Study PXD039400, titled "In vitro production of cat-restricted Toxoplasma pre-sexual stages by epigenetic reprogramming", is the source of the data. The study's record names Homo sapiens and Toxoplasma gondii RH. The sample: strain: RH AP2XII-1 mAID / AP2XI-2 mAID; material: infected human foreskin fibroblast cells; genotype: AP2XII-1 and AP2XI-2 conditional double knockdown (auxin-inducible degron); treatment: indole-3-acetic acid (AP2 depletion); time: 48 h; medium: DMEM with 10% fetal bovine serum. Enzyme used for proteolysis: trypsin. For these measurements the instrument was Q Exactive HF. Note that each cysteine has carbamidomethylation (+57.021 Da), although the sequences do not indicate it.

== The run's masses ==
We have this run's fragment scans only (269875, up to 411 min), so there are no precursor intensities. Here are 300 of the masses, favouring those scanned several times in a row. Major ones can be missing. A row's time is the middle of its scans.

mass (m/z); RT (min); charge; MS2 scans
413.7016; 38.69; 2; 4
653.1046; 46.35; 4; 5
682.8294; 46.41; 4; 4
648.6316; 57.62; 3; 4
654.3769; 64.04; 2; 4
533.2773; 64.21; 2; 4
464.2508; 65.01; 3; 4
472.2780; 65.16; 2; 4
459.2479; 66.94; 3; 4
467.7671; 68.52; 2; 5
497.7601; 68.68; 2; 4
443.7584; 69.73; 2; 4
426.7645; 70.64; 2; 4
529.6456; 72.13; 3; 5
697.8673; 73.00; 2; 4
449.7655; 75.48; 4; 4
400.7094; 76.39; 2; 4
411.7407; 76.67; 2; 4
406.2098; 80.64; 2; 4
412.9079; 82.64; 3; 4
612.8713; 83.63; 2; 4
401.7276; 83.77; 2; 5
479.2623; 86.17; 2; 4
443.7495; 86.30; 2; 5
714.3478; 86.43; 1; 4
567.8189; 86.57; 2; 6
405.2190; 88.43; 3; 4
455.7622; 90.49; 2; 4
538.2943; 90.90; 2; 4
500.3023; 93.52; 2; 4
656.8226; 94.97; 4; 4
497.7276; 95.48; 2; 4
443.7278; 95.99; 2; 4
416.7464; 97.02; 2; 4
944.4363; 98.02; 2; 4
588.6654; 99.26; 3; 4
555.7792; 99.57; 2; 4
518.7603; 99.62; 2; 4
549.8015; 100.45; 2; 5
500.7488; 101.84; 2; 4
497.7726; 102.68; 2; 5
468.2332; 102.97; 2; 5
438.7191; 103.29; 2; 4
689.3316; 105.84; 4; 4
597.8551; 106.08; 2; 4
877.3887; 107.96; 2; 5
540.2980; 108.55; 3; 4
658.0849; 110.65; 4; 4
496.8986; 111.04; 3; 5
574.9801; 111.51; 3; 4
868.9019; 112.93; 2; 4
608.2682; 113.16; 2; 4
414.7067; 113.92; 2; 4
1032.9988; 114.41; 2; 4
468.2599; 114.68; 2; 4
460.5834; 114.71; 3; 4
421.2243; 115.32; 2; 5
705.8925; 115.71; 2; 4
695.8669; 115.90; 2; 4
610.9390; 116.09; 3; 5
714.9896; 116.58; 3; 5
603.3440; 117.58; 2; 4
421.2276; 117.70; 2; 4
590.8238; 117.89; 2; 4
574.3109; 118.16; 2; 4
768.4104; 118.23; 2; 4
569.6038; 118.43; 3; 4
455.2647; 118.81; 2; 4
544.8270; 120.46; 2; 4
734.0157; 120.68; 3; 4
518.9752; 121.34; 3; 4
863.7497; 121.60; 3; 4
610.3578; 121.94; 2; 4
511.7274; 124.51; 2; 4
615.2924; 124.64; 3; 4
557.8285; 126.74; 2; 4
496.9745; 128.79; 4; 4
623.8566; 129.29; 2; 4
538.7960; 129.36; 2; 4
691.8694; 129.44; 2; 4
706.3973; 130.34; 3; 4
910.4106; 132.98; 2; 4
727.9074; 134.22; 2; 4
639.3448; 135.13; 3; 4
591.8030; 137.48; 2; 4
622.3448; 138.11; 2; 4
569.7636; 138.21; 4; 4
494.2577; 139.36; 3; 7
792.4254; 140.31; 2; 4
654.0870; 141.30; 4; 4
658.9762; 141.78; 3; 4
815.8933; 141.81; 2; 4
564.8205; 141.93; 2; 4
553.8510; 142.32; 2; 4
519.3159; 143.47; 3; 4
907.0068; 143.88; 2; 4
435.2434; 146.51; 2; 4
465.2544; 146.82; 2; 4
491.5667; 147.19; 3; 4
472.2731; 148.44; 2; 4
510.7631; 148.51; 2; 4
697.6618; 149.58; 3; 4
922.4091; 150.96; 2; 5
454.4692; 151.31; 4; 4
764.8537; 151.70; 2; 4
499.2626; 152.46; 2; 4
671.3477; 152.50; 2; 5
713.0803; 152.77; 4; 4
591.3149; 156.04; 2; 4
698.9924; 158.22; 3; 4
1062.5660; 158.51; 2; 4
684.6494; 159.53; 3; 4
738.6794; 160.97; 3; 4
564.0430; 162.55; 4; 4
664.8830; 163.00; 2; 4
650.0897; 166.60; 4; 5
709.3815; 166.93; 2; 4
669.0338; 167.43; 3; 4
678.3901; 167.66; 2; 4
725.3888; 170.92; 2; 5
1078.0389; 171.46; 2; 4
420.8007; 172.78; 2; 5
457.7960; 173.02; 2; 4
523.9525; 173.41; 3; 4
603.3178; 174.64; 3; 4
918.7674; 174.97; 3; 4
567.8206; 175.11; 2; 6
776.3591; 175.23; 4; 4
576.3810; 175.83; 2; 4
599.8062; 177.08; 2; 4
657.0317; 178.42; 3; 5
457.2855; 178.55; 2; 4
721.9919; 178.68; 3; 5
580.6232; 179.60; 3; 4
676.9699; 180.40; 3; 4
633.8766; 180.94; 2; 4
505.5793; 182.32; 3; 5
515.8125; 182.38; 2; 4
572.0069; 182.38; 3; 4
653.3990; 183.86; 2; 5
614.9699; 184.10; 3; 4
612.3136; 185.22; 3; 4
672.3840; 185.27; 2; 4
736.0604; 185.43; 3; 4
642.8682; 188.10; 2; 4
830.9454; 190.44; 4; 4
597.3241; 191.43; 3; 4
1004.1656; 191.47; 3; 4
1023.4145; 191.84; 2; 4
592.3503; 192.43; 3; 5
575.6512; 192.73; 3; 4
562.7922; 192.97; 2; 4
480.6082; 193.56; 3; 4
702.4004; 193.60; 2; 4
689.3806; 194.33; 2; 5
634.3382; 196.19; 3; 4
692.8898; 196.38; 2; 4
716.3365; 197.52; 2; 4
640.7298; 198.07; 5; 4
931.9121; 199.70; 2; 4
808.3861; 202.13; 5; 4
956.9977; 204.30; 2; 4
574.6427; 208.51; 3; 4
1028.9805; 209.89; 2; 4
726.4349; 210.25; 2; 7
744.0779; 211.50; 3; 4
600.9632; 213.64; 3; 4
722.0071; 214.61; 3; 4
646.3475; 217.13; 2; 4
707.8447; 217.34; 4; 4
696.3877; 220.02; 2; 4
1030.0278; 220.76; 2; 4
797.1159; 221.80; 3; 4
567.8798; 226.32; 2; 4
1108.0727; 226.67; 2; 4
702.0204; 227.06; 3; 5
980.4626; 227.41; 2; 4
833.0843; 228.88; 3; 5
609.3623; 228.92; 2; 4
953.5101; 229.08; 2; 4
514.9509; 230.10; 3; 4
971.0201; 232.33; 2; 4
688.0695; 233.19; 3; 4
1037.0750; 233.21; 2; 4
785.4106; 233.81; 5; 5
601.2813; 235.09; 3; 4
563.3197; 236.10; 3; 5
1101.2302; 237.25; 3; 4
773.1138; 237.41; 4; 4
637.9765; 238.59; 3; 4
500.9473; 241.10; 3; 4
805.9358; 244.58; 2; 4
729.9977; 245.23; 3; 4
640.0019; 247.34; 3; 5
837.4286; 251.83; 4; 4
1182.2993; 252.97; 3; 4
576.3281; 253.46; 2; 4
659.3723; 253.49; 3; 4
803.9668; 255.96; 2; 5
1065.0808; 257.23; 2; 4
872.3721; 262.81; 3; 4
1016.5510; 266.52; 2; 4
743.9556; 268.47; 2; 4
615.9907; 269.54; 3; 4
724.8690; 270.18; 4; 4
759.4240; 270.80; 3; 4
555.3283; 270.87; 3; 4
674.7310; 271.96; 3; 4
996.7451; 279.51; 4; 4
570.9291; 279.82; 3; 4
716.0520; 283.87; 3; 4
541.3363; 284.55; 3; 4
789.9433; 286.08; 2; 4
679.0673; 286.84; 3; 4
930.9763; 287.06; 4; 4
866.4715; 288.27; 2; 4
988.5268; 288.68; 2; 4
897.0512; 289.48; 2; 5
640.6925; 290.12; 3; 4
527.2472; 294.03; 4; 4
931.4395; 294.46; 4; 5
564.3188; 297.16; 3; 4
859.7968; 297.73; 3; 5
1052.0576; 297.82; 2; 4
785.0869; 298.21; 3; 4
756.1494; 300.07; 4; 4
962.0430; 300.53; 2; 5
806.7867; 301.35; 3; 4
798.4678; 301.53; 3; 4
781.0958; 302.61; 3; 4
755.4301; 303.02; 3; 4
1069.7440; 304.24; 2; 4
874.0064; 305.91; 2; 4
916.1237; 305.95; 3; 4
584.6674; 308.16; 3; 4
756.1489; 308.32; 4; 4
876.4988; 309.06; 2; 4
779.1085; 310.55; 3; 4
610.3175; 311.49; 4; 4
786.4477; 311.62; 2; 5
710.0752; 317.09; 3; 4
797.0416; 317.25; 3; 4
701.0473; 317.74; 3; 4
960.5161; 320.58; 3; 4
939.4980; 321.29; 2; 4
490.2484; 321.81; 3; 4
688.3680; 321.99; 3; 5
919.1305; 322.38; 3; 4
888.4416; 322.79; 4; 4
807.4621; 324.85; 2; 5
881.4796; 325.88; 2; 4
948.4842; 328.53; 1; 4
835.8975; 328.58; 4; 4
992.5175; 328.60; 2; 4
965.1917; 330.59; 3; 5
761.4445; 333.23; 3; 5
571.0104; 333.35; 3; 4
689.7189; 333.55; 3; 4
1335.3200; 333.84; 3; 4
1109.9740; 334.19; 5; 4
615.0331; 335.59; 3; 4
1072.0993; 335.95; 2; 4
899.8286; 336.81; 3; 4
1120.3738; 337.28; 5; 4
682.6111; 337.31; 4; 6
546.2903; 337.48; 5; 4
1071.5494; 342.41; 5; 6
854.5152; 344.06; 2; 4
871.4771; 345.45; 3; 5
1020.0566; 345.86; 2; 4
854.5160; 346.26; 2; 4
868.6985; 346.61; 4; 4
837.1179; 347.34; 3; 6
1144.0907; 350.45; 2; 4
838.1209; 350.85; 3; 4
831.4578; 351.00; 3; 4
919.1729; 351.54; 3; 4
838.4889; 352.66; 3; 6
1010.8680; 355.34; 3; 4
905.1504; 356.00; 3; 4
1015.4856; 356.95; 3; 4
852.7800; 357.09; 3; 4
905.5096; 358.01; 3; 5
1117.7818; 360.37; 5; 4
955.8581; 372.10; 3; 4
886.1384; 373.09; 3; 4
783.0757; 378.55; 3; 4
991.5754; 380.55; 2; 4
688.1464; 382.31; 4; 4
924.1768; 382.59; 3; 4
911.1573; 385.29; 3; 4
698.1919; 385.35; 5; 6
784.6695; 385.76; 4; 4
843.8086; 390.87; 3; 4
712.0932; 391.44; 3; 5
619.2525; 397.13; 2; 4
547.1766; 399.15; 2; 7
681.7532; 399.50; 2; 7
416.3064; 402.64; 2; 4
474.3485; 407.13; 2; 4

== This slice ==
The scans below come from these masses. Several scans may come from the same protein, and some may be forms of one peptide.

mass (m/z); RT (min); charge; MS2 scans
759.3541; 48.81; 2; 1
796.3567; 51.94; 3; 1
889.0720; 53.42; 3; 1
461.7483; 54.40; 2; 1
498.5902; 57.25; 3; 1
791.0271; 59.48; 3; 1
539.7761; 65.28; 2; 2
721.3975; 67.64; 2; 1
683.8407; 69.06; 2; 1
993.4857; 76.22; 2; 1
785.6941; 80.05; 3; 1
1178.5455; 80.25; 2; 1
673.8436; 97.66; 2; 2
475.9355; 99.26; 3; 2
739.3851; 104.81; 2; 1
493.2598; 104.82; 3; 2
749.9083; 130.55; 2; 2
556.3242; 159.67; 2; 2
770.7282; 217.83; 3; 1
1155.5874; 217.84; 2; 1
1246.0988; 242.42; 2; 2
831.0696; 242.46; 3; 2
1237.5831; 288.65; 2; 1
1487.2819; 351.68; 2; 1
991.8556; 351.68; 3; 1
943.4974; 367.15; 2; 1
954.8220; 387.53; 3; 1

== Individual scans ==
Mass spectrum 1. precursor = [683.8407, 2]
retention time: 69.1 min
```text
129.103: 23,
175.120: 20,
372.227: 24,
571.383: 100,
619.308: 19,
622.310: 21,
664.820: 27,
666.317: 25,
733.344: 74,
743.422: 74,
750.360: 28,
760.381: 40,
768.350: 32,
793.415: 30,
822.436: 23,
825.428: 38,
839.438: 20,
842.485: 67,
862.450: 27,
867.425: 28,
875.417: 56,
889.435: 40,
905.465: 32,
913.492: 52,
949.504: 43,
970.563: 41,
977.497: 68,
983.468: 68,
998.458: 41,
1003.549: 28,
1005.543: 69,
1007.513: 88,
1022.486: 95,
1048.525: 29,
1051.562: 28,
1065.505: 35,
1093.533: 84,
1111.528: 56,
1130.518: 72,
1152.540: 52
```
Top candidate: SETAAQM(ox)LEEIK at M+1, probability 55%
Interpreted peaks: y1-H2O at 129.103, y6-H2O at 760.381, y7-NH3 at 889.435, y8 at 977.497, y9 at 1048.525

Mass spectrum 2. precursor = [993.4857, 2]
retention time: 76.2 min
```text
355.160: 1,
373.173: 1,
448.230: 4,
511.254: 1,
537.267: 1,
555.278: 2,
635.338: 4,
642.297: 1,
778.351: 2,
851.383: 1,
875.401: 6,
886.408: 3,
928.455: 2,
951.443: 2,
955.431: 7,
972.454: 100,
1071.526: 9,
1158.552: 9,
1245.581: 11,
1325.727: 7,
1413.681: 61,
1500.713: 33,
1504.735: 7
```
Top candidate: VEGSISPASSVPPSAGDSWR, probability 99%
Interpreted peaks: b4-H2O at 355.160, b4 at 373.173, y3 at 448.230, b6-H2O at 555.278, y7 at 778.351, y8 at 875.401, y9-NH3 at 955.431, y9 at 972.454, y10 at 1071.526, y11 at 1158.552, y12 at 1245.581, y14 at 1413.681, y15 at 1500.713

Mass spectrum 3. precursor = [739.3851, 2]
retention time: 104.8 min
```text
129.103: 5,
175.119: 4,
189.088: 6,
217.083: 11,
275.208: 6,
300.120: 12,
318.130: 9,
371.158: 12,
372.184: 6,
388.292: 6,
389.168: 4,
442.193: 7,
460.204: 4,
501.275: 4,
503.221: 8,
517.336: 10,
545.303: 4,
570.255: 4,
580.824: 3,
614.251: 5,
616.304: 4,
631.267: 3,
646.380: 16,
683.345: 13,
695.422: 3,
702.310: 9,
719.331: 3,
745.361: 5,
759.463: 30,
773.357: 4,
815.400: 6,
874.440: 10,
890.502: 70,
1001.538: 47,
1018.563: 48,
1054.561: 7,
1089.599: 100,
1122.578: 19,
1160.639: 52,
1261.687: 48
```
Top candidate: SETAAQMLEEIKK, probability 99%
Interpreted peaks: y1-H2O at 129.103, a2 at 189.088, b2 at 217.083, y2 at 275.208, b3-H2O at 300.120, b3 at 318.130, b4-H2O at 371.158, y3 at 388.292, b4 at 389.168, b5-H2O at 442.193, b5 at 460.204, y8-NH3++ at 501.275, MLEE internal at 503.221, y4 at 517.336, y9++ at 545.303, b6-H2O at 570.255, y10++ at 580.824, y5 at 646.380, y6 at 759.463, y7 at 890.502, y8-NH3 at 1001.538, y8 at 1018.563, y9 at 1089.599, y10 at 1160.639, y11 at 1261.687

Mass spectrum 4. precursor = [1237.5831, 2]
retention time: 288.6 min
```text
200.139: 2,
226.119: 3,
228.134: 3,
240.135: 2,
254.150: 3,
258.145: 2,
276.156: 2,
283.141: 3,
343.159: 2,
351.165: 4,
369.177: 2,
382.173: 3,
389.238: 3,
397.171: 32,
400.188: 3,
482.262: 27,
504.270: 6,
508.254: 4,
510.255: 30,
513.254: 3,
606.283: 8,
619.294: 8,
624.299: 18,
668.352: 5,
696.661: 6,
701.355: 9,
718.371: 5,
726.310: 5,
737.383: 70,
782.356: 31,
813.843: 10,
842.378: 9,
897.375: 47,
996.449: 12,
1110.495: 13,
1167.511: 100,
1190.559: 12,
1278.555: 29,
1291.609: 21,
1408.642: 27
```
Top candidate: (pyro)-QLGDINIDDVLQGNVDYDDLEK, probability 99%
Interpreted peaks: IN-CO internal at 200.139, IN internal at 228.134, a3 at 254.150, y2-H2O at 258.145, y2 at 276.156, DIN internal at 343.159, a4 at 369.177, y3 at 389.238, b4 at 397.171, a5 at 482.262, y4 at 504.270, b5 at 510.255, b6-H2O at 606.283, y5 at 619.294, b6 at 624.299, b7 at 737.383, y6 at 782.356, y7 at 897.375, y8 at 996.449, y9 at 1110.495, y10 at 1167.511, y11-NH3 at 1278.555

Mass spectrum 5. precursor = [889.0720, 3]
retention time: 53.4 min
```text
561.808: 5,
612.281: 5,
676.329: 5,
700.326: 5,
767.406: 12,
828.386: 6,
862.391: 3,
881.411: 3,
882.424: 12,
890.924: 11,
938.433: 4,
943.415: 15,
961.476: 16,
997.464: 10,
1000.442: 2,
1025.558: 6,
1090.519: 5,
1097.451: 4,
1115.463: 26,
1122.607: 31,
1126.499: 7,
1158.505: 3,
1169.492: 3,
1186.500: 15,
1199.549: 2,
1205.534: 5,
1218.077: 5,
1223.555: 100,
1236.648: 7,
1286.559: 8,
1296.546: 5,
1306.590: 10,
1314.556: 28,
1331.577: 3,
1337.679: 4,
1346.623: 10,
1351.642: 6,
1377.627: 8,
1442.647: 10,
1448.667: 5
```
Top candidate: EGRDEIQN(deam)GDAQKPEDDGFTTVSR, probability 95%
Interpreted peaks: y11++ at 612.281, y12++ at 676.329, b6 at 700.326, y7 at 767.406, b7 at 828.386, y8 at 882.424, b8 at 943.415, y9 at 997.464, b9 at 1000.442, b10-H2O at 1097.451, b10 at 1115.463, y10 at 1126.499, a11 at 1158.505, b11 at 1186.500, y11-H2O at 1205.534, y11 at 1223.555, a12 at 1286.559, b12-H2O at 1296.546, b12 at 1314.556, y12 at 1351.642, b13 at 1442.647

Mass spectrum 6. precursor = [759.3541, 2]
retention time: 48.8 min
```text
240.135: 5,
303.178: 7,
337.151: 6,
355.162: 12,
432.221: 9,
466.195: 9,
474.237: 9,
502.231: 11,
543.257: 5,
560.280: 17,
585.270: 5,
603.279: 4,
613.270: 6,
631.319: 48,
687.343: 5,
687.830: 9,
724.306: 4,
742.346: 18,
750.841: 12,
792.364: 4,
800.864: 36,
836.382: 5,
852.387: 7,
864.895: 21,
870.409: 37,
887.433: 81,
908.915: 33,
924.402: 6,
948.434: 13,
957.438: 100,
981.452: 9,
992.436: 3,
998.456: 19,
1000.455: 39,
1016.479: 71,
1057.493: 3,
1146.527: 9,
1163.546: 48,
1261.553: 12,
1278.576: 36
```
Top candidate: (pyro)-QKDFEQQAQEQR, probability 99%
Interpreted peaks: b2 at 240.135, y2 at 303.178, b3-H2O at 337.151, b3 at 355.162, y3 at 432.221, a4 at 474.237, b4 at 502.231, y4-NH3 at 543.257, y4 at 560.280, b5-H2O at 613.270, y5 at 631.319, y6-NH3 at 742.346, parent-NH3++ at 750.841, y7-NH3 at 870.409, y7 at 887.433, y8 at 1016.479, y9-NH3 at 1146.527, y9 at 1163.546, y10-NH3 at 1261.553, y10 at 1278.576

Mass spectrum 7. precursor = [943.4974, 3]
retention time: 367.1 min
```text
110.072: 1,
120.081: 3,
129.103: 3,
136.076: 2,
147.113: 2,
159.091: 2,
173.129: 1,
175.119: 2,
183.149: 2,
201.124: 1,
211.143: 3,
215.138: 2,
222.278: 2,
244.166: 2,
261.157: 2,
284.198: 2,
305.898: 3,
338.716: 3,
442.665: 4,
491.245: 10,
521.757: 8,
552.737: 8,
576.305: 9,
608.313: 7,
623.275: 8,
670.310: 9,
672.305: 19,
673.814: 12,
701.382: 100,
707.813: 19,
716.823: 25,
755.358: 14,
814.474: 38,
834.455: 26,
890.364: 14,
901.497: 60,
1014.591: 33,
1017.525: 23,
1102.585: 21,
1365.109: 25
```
Top candidate: NASQEDLQAM(ox)ASVAVLAVLSIPISGAEK, probability 60%
Interpreted peaks: y1-H2O at 129.103, y1 at 147.113, LS-CO internal at 173.129, IP-CO internal at 183.149, LS internal at 201.124, IP internal at 211.143, AVL internal at 284.198, y5 at 491.245, y7 at 701.382, y8 at 814.474, y9 at 901.497, y10 at 1014.591

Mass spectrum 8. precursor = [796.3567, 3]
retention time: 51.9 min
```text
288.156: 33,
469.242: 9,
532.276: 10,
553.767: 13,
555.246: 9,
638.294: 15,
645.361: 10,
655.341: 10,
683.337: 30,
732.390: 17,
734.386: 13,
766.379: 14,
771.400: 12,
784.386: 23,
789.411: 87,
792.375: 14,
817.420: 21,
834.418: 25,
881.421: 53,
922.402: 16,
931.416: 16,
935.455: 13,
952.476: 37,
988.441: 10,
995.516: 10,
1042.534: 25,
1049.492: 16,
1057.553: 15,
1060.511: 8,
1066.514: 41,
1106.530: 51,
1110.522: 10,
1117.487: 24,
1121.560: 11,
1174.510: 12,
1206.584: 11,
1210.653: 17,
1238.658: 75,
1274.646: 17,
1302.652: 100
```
Top candidate: KPGDDAVTM(ox)GEGM(ox)NYGSLEQQK, probability 99%
Interpreted peaks: y4 at 532.276, PGDDAV internal at 555.246, y5 at 645.361, a7 at 655.341, b7 at 683.337, y6 at 732.390, b8-H2O at 766.379, y7-H2O at 771.400, b8 at 784.386, y7 at 789.411, b9 at 931.416, y8-NH3 at 935.455, y8 at 952.476, b10 at 988.441, y9-NH3 at 1049.492, y9 at 1066.514, b11 at 1117.487, b12 at 1174.510, y11-CH4SO at 1206.584

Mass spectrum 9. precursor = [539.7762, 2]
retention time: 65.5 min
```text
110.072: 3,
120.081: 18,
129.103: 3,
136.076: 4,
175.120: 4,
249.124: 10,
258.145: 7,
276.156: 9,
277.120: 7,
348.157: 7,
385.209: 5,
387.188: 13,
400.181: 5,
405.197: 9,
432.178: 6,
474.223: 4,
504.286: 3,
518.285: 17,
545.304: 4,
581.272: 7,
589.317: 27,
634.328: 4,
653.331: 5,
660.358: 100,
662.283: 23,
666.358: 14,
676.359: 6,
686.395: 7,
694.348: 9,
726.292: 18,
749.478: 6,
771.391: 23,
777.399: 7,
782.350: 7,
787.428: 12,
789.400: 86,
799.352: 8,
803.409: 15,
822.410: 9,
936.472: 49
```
Top candidate: AAFEAALEEK, probability 99%
Interpreted peaks: F immonium at 120.081, y1-H2O at 129.103, FE-CO internal at 249.124, y2-H2O at 258.145, y2 at 276.156, FE internal at 277.120, AFE internal at 348.157, EAAL internal at 385.209, y3-H2O at 387.188, y3 at 405.197, y4 at 518.285, y5 at 589.317, y6 at 660.358, y7-H2O at 771.391, y7 at 789.400, b8 at 803.409, y8 at 936.472

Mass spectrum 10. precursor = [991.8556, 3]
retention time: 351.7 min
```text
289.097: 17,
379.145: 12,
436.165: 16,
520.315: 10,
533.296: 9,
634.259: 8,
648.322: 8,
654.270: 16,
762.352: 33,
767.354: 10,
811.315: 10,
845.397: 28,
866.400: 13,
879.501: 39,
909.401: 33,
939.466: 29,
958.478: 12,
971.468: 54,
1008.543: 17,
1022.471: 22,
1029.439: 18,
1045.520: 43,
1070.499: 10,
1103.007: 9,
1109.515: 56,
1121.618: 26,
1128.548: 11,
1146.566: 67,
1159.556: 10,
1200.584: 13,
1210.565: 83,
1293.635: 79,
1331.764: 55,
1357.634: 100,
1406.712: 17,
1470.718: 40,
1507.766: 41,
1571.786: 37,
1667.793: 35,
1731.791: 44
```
Top candidate: LCSLCQPLLDAVSANPLLEPYVYPLK, probability 90%
Interpreted peaks: y4 at 520.315, y7 at 879.501, y8 at 1008.543, y9 at 1121.618, b10 at 1200.584, y11 at 1331.764
Likely also present: AFCQFIM(ox)DPICTLFTSIM(ox)NDEKEK (3+, m/z 990.79): b3 at 379.145, y4 at 533.296, y5 at 648.322, b5 at 654.270, b6 at 767.354, y7 at 909.401, y9 at 1109.515, y10 at 1210.565, y11 at 1357.634, y12 at 1470.718, y14 at 1731.791

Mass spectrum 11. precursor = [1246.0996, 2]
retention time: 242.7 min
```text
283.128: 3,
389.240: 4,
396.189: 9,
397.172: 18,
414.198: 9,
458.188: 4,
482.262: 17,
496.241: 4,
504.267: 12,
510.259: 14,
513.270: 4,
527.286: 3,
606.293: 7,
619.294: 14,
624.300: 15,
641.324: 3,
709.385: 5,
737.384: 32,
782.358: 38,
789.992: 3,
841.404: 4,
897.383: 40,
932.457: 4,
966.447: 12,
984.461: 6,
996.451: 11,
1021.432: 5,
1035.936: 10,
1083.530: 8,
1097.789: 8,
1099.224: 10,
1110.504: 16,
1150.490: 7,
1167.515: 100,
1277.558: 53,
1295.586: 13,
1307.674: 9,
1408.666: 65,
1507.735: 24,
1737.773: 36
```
Relative to scan 4, the neutral mass is about 17.03 Da heavier. Shared peaks include scan 4's y3, y4, y5, y6, y7, y8, y9 and y10. Moved by the same mass: scan 4's b4 to 414.198, b5 to 527.286, b6 to 641.324.
Top candidate: QLGDINIDDVLQGNVDYDDLEK, probability 99%
Interpreted peaks: y3 at 389.240, b4-H2O at 396.189, b4-NH3 at 397.172, b4 at 414.198, NIDD internal at 458.188, y4 at 504.267, b5-NH3 at 510.259, b5 at 527.286, y5 at 619.294, b6-NH3 at 624.300, b6 at 641.324, b7-NH3 at 737.384, y6 at 782.358, y7 at 897.383, b9-H2O at 966.447, b9 at 984.461, y8 at 996.451, b10 at 1083.530, y9 at 1110.504, y10-NH3 at 1150.490, y10 at 1167.515, y11-H2O at 1277.558, y11 at 1295.586, y12 at 1408.666, y13 at 1507.735, y15 at 1737.773

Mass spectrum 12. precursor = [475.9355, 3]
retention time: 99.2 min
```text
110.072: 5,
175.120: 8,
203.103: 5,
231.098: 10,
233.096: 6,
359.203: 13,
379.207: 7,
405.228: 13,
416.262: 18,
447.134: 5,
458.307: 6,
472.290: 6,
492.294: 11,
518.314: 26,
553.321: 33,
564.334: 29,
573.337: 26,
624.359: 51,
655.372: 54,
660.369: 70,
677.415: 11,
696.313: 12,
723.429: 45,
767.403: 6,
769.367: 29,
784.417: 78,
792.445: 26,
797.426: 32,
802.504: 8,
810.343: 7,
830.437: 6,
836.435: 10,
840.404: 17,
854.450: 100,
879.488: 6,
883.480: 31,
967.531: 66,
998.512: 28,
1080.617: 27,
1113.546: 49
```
Top candidate: LTMLLGHSTLPSR, probability 99%
Interpreted peaks: H immonium at 110.072, y1 at 175.120, y3 at 359.203, y4 at 472.290, y5 at 573.337, y6 at 660.369, y7 at 797.426, y8-H2O at 836.435, y8 at 854.450, y9 at 967.531, y10 at 1080.617

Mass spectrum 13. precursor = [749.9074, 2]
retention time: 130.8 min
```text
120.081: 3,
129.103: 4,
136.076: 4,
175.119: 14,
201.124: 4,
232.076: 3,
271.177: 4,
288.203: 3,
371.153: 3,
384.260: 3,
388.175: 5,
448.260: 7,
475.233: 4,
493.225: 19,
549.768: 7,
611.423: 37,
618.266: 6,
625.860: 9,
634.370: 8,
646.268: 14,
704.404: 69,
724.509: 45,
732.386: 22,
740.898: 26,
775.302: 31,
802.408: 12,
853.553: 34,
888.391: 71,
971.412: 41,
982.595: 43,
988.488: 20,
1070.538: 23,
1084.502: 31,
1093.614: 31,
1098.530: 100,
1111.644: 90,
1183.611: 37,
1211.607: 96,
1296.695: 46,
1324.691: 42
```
Top candidate: ACREEELPLLIR, probability 99%
Interpreted peaks: y1 at 175.119, b2 at 232.076, y2-NH3 at 271.177, y2 at 288.203, b3-NH3 at 371.153, y3-NH3 at 384.260, b3 at 388.175, b8++ at 493.225, b9++ at 549.768, y5 at 611.423, a5 at 618.266, y10-NH3++ at 625.860, y10++ at 634.370, b5 at 646.268, y6 at 724.509, parent-H2O++ at 740.898, b6 at 775.302, y7 at 853.553, b7 at 888.391, y8 at 982.595, a9 at 1070.538, y9-H2O at 1093.614, b9 at 1098.530, y9 at 1111.644, a10 at 1183.611, b10 at 1211.607, a11 at 1296.695, b11 at 1324.691

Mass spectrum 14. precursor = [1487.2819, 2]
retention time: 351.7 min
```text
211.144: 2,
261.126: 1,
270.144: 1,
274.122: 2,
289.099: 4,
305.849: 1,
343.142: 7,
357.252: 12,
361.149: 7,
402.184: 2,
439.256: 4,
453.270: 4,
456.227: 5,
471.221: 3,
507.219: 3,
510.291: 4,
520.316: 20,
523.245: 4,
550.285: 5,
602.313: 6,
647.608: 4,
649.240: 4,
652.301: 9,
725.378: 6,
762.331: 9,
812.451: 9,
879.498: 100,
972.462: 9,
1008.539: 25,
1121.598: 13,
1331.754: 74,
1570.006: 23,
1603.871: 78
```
The same neutral mass as scan 10, at another charge and at about the same time. Recurring here: scan 10's y4, y7, y8 and y11.
Top candidate: LCSLCQPLLDAVSANPLLEPYVYPLK, probability 90%
Interpreted peaks: PL internal at 211.144, PY internal at 261.126, b2 at 274.122, CQ internal at 289.099, b3-H2O at 343.142, y3 at 357.252, b3 at 361.149, PLLD internal at 439.256, PLLE internal at 453.270, b4-H2O at 456.227, PLLDA internal at 510.291, y4 at 520.316, b6 at 762.331, y7 at 879.498, b8 at 972.462, y8 at 1008.539, y11 at 1331.754, y14 at 1603.871

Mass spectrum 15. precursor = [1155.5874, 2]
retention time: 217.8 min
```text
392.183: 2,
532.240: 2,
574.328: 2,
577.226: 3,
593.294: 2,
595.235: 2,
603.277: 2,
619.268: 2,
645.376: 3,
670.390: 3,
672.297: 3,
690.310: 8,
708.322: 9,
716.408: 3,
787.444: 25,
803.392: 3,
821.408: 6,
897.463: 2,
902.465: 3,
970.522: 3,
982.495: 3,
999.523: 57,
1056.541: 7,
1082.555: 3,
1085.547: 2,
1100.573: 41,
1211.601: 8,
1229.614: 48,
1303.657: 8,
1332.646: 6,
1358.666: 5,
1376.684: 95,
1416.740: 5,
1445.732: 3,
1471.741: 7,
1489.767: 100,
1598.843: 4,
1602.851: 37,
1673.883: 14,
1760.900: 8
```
Top candidate: LDYASSAILFETPDAAAANTLR, probability 99%
Interpreted peaks: b3 at 392.183, b5-H2O at 532.240, y5 at 574.328, b6-H2O at 619.268, y6 at 645.376, b7-H2O at 690.310, b7 at 708.322, y7 at 716.408, y8 at 787.444, b8-H2O at 803.392, b8 at 821.408, y9 at 902.465, y10-NH3 at 982.495, y10 at 999.523, y11-H2O at 1082.555, y11 at 1100.573, y12-H2O at 1211.601, y12 at 1229.614, y13-H2O at 1358.666, y13 at 1376.684, y14 at 1489.767, y15 at 1602.851, y16 at 1673.883

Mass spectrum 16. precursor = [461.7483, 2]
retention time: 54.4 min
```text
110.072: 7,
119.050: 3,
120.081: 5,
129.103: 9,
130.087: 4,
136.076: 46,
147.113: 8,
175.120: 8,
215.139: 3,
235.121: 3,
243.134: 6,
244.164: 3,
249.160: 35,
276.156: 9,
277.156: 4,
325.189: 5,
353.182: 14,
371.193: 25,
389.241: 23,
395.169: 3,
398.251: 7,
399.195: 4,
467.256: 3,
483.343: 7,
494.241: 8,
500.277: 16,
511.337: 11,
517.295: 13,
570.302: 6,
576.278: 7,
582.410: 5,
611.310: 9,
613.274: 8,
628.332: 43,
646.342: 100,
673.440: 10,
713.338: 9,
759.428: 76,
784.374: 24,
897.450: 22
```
Top candidate: YLEQLEK, probability 98%
Interpreted peaks: y1-H2O at 129.103, y1-NH3 at 130.087, Y immonium at 136.076, y1 at 147.113, LE-CO internal at 215.139, LE internal at 243.134, a2 at 249.160, y2 at 276.156, b2 at 277.156, LEQ-H2O internal at 353.182, LEQ internal at 371.193, y3 at 389.241, y4-NH3 at 500.277, y4 at 517.295, y5-H2O at 628.332, y5 at 646.342, y6 at 759.428
Likely also present: RQLIVPPHLAHGESGAR (4+, m/z 460.26): y1 at 175.120, b3 at 398.251, b4 at 511.337, y6 at 576.278, y7 at 713.338, y8 at 784.374

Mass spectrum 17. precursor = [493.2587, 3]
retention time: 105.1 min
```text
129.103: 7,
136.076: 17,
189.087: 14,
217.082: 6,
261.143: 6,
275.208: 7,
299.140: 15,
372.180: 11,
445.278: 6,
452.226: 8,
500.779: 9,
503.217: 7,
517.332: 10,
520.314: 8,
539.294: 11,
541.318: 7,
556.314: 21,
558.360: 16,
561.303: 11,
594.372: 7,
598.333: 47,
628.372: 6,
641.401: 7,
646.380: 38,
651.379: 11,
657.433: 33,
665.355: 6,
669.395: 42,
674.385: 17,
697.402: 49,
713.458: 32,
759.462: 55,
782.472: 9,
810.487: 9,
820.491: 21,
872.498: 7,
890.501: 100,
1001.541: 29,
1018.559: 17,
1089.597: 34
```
Same neutral mass as scan 3, in a different charge state and at about the same time. The peaks in common include that scan's b2, y2, y4, y5, y6, y7, y8 and y9.
Top candidate: SETAAQMLEEIKK, probability 99%
Interpreted peaks: y1-H2O at 129.103, a2 at 189.087, b2 at 217.082, y2 at 275.208, y8-H2O++ at 500.779, MLEE internal at 503.217, y4 at 517.332, y5-H2O at 628.372, y5 at 646.380, y6 at 759.462, y7-H2O at 872.498, y7 at 890.501, y8-NH3 at 1001.541, y8 at 1018.559, y9 at 1089.597
Likely also present: YYVLNALK (2+, m/z 492.28): y4 at 445.278, y5 at 558.360, y6 at 657.433, y7 at 820.491

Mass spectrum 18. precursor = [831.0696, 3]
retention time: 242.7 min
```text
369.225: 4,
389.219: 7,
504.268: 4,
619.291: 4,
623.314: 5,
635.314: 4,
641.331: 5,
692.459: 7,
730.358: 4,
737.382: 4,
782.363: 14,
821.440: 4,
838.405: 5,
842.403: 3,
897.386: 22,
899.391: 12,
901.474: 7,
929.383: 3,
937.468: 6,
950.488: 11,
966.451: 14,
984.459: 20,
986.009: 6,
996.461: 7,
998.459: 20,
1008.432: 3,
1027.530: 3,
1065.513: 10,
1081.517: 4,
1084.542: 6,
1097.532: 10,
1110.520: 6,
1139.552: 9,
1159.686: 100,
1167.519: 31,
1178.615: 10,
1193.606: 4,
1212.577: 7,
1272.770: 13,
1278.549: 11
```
The same neutral mass as scan 11, in a different charge state and at about the same time. Shared peaks include that scan's b6, b9, y4, y5, y6, y7, y8 and y10.
Top candidate: QLGDINIDDVLQGNVDYDDLEK, probability 90%
Interpreted peaks: y4 at 504.268, y5 at 619.291, b6-H2O at 623.314, b6 at 641.331, b7-NH3 at 737.382, y6 at 782.363, y7 at 897.386, b9-H2O at 966.451, b9 at 984.459, y8 at 996.461, b10-H2O at 1065.513, y10 at 1167.519, b11-H2O at 1178.615, y11-NH3 at 1278.549

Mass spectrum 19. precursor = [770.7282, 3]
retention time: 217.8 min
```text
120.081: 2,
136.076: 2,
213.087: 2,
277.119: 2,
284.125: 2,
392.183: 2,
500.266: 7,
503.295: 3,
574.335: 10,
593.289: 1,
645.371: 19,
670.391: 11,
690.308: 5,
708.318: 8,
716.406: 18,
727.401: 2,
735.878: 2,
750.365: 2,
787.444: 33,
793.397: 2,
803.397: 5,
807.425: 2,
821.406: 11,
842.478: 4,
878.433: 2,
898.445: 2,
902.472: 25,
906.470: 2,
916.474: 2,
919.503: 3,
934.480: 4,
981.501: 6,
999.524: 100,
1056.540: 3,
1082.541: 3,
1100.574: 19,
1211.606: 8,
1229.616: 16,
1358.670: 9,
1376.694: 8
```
The same neutral mass as scan 15, in a different charge state and at about the same time. The peaks in common include scan 15's y6, y7, y8, y9, y10, y11, y12 and y13.
Top candidate: LDYASSAILFETPDAAAANTLR, probability 99%
Interpreted peaks: F immonium at 120.081, Y immonium at 136.076, PD internal at 213.087, FE internal at 277.119, PDA internal at 284.125, b3 at 392.183, y10++ at 500.266, y4 at 503.295, y5 at 574.335, y6 at 645.371, b7-H2O at 690.308, b7 at 708.318, y7 at 716.406, y8 at 787.444, b8-H2O at 803.397, b8 at 821.406, y9 at 902.472, b9-H2O at 916.474, y10 at 999.524, y11 at 1100.574, y12-H2O at 1211.606, y12 at 1229.616, y13-H2O at 1358.670, y13 at 1376.694

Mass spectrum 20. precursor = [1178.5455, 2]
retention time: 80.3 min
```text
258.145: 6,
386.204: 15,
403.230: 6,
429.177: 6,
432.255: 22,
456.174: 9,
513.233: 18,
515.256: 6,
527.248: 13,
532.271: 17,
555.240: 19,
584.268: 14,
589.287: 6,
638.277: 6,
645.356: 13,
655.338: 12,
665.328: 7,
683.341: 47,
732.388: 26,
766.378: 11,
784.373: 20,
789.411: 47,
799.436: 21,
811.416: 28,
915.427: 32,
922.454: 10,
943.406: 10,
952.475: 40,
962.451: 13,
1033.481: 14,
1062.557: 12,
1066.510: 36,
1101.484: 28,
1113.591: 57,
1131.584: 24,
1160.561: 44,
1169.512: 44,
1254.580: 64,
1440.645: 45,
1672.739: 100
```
Top candidate: KPGDDAVTMGEGMNYGSLEQQK at M+1, probability 99%
Interpreted peaks: y2-NH3 at 258.145, y3-NH3 at 386.204, y3 at 403.230, PGDDA internal at 456.174, b5 at 513.233, y4 at 532.271, PGDDAV internal at 555.240, b6 at 584.268, y5 at 645.356, a7 at 655.338, b7-H2O at 665.328, b7 at 683.341, y6 at 732.388, b8-H2O at 766.378, y7 at 789.411, b9 at 915.427, y8 at 952.475, y9 at 1066.510, b11 at 1101.484, parent-NH3++ at 1169.512, y11 at 1254.580, y13 at 1440.645, y15 at 1672.739

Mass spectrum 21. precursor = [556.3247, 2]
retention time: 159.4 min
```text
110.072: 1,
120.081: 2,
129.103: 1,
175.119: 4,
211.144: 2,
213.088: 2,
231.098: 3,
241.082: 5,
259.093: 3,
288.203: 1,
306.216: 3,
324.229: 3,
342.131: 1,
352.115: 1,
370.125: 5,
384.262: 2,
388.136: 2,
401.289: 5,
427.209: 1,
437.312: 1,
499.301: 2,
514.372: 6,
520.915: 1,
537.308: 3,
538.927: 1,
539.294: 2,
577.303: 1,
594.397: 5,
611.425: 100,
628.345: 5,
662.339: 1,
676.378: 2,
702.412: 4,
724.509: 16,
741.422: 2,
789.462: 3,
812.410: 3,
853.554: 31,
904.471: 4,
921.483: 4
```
Relative to scan 13, the neutral mass is about 387.17 Da lighter. Shared peaks include scan 13's y1, y2, y5, y6 and y7. Shifted by that mass: scan 13's b6 to 388.136 (b3 here).
Top candidate: EEELPLLIR, probability 99%
Interpreted peaks: y1 at 175.119, LP internal at 211.144, a2 at 231.098, b2-H2O at 241.082, b2 at 259.093, y2 at 288.203, y5++ at 306.216, LPL internal at 324.229, b3-H2O at 370.125, y3-NH3 at 384.262, b3 at 388.136, y3 at 401.289, LPLL internal at 437.312, y4 at 514.372, y5-NH3 at 594.397, y5 at 611.425, y6 at 724.509, y7 at 853.554
Likely also present: AFAHITGGGLLENIPR (3+, m/z 555.98): b4 at 427.209, y4 at 499.301, y5 at 628.345, y6 at 741.422, b9 at 812.410

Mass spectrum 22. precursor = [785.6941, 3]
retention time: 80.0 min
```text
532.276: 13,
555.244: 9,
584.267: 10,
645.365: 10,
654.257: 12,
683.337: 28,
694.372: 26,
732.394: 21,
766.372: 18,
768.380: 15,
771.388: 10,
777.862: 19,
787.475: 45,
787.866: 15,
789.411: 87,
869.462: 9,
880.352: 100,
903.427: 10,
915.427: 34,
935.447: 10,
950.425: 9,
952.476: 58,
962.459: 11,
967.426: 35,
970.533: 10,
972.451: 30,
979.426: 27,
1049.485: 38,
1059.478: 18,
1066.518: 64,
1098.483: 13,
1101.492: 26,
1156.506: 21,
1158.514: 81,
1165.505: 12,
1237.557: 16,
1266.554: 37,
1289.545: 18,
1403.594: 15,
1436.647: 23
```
Against scan 8, this peptide measures about 31.99 Da lighter. Recurring here: that scan's b7, y4, y5, y6, y7, y8 and y9.
Top candidate: KPGDDAVTMGEGMNYGSLEQQK, probability 99%
Interpreted peaks: y4 at 532.276, PGDDAV internal at 555.244, b6 at 584.267, y5 at 645.365, b7 at 683.337, y6 at 732.394, b8-H2O at 766.372, y7 at 789.411, b9 at 915.427, y8-NH3 at 935.447, y8 at 952.476, b10 at 972.451, y18++ at 979.426, y9-NH3 at 1049.485, y9 at 1066.518, b11 at 1101.492, b12 at 1158.514, y11-NH3 at 1237.557, b13 at 1289.545, b14 at 1403.594

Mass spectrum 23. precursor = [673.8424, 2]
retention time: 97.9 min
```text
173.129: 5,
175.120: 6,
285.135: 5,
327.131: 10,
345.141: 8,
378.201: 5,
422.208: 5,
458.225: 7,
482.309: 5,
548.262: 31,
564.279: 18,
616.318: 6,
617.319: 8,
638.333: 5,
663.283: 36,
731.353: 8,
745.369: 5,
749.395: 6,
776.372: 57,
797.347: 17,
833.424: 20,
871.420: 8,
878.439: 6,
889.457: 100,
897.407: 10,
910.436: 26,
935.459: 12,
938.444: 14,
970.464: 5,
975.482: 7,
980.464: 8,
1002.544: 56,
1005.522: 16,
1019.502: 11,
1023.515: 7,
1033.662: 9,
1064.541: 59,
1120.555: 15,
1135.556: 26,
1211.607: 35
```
Top candidate: DTQILLDMQNR, probability 99%
Interpreted peaks: y1 at 175.120, b3-H2O at 327.131, b3 at 345.141, b4 at 458.225, y4 at 548.262, y5 at 663.283, y6 at 776.372, y7 at 889.457, y8 at 1002.544

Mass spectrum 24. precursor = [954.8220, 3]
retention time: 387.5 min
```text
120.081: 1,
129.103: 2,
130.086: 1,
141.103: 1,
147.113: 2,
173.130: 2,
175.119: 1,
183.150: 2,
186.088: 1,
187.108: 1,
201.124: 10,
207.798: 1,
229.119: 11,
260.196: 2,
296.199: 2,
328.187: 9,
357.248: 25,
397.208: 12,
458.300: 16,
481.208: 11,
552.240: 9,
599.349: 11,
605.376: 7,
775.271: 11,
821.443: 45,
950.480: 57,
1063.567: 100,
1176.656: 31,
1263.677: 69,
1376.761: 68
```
Top candidate: DLVSLADENCQQLLSLIESEFTPLK, probability 99%
Interpreted peaks: F immonium at 120.081, y1-H2O at 129.103, y1-NH3 at 130.086, y1 at 147.113, VS internal at 187.108, a2 at 201.124, b2 at 229.119, y2 at 260.196, b3 at 328.187, y3 at 357.248, b4-H2O at 397.208, y4 at 458.300, b6 at 599.349, y5 at 605.376, y7 at 821.443, y8 at 950.480, y9 at 1063.567, y10 at 1176.656, y11 at 1263.677, y12 at 1376.761

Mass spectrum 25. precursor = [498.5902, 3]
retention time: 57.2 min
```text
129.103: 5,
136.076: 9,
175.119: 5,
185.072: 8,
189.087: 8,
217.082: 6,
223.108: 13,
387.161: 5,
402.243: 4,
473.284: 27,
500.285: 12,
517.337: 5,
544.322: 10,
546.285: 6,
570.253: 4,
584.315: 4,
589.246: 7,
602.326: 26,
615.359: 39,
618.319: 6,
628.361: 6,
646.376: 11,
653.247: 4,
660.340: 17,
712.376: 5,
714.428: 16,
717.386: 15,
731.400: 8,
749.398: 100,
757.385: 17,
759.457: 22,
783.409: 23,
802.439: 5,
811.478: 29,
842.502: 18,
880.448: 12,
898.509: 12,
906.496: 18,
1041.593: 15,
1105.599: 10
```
Relative to scan 3, the neutral mass is about 15.99 Da heavier. The peaks in common include that scan's b2, y4, y5 and y6. Moved by the same mass: scan 3's y7 to 906.496, y9 to 1105.599.
Top candidate: SETAAQM(ox)LEEIKK, probability 99%
Interpreted peaks: y1-H2O at 129.103, a2 at 189.087, b2 at 217.082, y4 at 517.337, b6-H2O at 570.253, y5-H2O at 628.361, y5 at 646.376, y6 at 759.457, y7-CH4SO at 842.502, y7 at 906.496, y9-CH4SO at 1041.593, y9 at 1105.599

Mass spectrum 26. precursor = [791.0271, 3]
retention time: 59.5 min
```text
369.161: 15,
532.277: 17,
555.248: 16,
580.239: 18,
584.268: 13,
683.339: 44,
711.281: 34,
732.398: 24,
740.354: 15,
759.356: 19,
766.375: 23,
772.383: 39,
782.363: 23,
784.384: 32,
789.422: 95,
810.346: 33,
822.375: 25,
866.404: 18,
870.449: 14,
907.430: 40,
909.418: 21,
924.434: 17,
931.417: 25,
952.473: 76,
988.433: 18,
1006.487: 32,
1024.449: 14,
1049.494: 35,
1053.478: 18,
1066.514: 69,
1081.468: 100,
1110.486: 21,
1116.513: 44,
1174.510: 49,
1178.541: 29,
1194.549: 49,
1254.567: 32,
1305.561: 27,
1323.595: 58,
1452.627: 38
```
Against scan 8, this peptide measures about 15.99 Da lighter. Shared peaks include scan 8's b9, b10, b12, y4, y6, y7, y8 and y9.
Top candidate: KPGDDAVTM(ox)GEGMNYGSLEQQK, probability 99%
Interpreted peaks: y4 at 532.277, b6 at 584.268, b7 at 683.339, y6 at 732.398, b8-H2O at 766.375, y7-NH3 at 772.383, b8 at 784.384, y7 at 789.422, b9 at 931.417, y8 at 952.473, b10 at 988.433, y9-NH3 at 1049.494, y9 at 1066.514, b12 at 1174.510, y11 at 1254.567, b13 at 1305.561

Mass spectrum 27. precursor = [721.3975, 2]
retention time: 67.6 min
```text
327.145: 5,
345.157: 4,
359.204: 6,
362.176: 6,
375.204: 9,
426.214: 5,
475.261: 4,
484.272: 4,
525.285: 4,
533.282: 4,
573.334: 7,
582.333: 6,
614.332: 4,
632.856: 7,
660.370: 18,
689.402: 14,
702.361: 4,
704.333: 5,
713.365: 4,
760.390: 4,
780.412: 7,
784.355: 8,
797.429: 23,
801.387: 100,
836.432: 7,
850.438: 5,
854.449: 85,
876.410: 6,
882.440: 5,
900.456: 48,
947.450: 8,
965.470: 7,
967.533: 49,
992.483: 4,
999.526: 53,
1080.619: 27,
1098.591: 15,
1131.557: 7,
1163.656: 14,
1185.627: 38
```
Against scan 12, this peptide measures about 16.00 Da heavier. Shared peaks include that scan's y3, y5, y6, y7, y8, y9 and y10.
Top candidate: LTM(ox)LLGHSTLPSR, probability 99%
Interpreted peaks: y3 at 359.204, b3 at 362.176, b4 at 475.261, y9++ at 484.272, y5 at 573.334, y11-CH4SO++ at 582.333, y11++ at 614.332, y6 at 660.370, parent-CH4SO++ at 689.402, y7 at 797.429, y8-H2O at 836.432, y8 at 854.449, y9 at 967.533, y10 at 1080.619, y11-CH4SO at 1163.656

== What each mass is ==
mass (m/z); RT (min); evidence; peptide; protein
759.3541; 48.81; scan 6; (pyro)-QKDFEQQAQEQR; Eukaryotic translation initiation factor 3 subunit 10, putative (B9PUT9)
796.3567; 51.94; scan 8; KPGDDAVTM(ox)GEGM(ox)NYGSLEQQK; Eukaryotic translation initiation factor 3 subunit 10, putative (B9PUT9)
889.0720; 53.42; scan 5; EGRDEIQN(deam)GDAQKPEDDGFTTVSR; Eukaryotic translation initiation factor 3 subunit 10, putative (B9PUT9)
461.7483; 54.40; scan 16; YLEQLEK; Eukaryotic translation initiation factor 3 subunit 10, putative (B9PUT9)
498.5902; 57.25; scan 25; SETAAQM(ox)LEEIKK; Eukaryotic translation initiation factor 3 subunit 10, putative (B9PUT9)
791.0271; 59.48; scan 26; KPGDDAVTM(ox)GEGMNYGSLEQQK; Eukaryotic translation initiation factor 3 subunit 10, putative (B9PUT9)
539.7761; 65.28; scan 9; AAFEAALEEK; Eukaryotic translation initiation factor 3 subunit 10, putative (B9PUT9)
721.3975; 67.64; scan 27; LTM(ox)LLGHSTLPSR; Eukaryotic translation initiation factor 3 subunit 10, putative (B9PUT9)
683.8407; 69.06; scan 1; SETAAQM(ox)LEEIK at M+1 (uncertain); Eukaryotic translation initiation factor 3 subunit 10, putative (B9PUT9), if the peptide is right
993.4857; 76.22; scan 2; VEGSISPASSVPPSAGDSWR; Eukaryotic translation initiation factor 3 subunit 10, putative (B9PUT9)
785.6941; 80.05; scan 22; KPGDDAVTMGEGMNYGSLEQQK; Eukaryotic translation initiation factor 3 subunit 10, putative (B9PUT9)
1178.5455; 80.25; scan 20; KPGDDAVTMGEGMNYGSLEQQK at M+1; Eukaryotic translation initiation factor 3 subunit 10, putative (B9PUT9)
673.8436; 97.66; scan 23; DTQILLDMQNR; Eukaryotic translation initiation factor 3 subunit 10, putative (B9PUT9)
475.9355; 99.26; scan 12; LTMLLGHSTLPSR; Eukaryotic translation initiation factor 3 subunit 10, putative (B9PUT9)
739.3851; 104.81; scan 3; SETAAQMLEEIKK; Eukaryotic translation initiation factor 3 subunit 10, putative (B9PUT9)
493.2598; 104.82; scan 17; SETAAQMLEEIKK; Eukaryotic translation initiation factor 3 subunit 10, putative (B9PUT9)
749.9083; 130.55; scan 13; ACREEELPLLIR; Eukaryotic translation initiation factor 3 subunit 10, putative (B9PUT9)
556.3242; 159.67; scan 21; EEELPLLIR; Eukaryotic translation initiation factor 3 subunit 10, putative (B9PUT9)
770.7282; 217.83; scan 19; LDYASSAILFETPDAAAANTLR; Eukaryotic translation initiation factor 3 subunit 10, putative (B9PUT9)
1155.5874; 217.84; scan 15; LDYASSAILFETPDAAAANTLR; Eukaryotic translation initiation factor 3 subunit 10, putative (B9PUT9)
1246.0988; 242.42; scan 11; QLGDINIDDVLQGNVDYDDLEK; Eukaryotic translation initiation factor 3 subunit 10, putative (B9PUT9)
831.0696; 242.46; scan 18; QLGDINIDDVLQGNVDYDDLEK; Eukaryotic translation initiation factor 3 subunit 10, putative (B9PUT9)
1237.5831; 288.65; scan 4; (pyro)-QLGDINIDDVLQGNVDYDDLEK; Eukaryotic translation initiation factor 3 subunit 10, putative (B9PUT9)
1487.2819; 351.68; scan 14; LCSLCQPLLDAVSANPLLEPYVYPLK; Eukaryotic translation initiation factor 3 subunit 10, putative (B9PUT9)
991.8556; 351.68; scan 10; LCSLCQPLLDAVSANPLLEPYVYPLK; Eukaryotic translation initiation factor 3 subunit 10, putative (B9PUT9)
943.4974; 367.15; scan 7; NASQEDLQAM(ox)ASVAVLAVLSIPISGAEK (uncertain); Eukaryotic translation initiation factor 3 subunit 10, putative (B9PUT9), if the peptide is right
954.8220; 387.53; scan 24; DLVSLADENCQQLLSLIESEFTPLK; Eukaryotic translation initiation factor 3 subunit 10, putative (B9PUT9)

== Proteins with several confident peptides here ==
- Scans 2, 3, 4, 5, 6, 8, 9, 10, 11, 12, 13, 14, 15, 16, 17, 18, 19, 20, 21, 22, 23, 24, 25, 26 and 27: 15 peptides of Eukaryotic translation initiation factor 3 subunit 10, putative (BN1205_047740, B9PUT9, Toxoplasma gondii). These scans cover residues 362-383, 385-397, 408-458, 529-550, 662-674, 689-710, 740-751, 760-770, 777-786, 808-819, 861-867, 922-941 and 1006-1029 of its 1033 residues. Scans 1 and 7 may belong here too.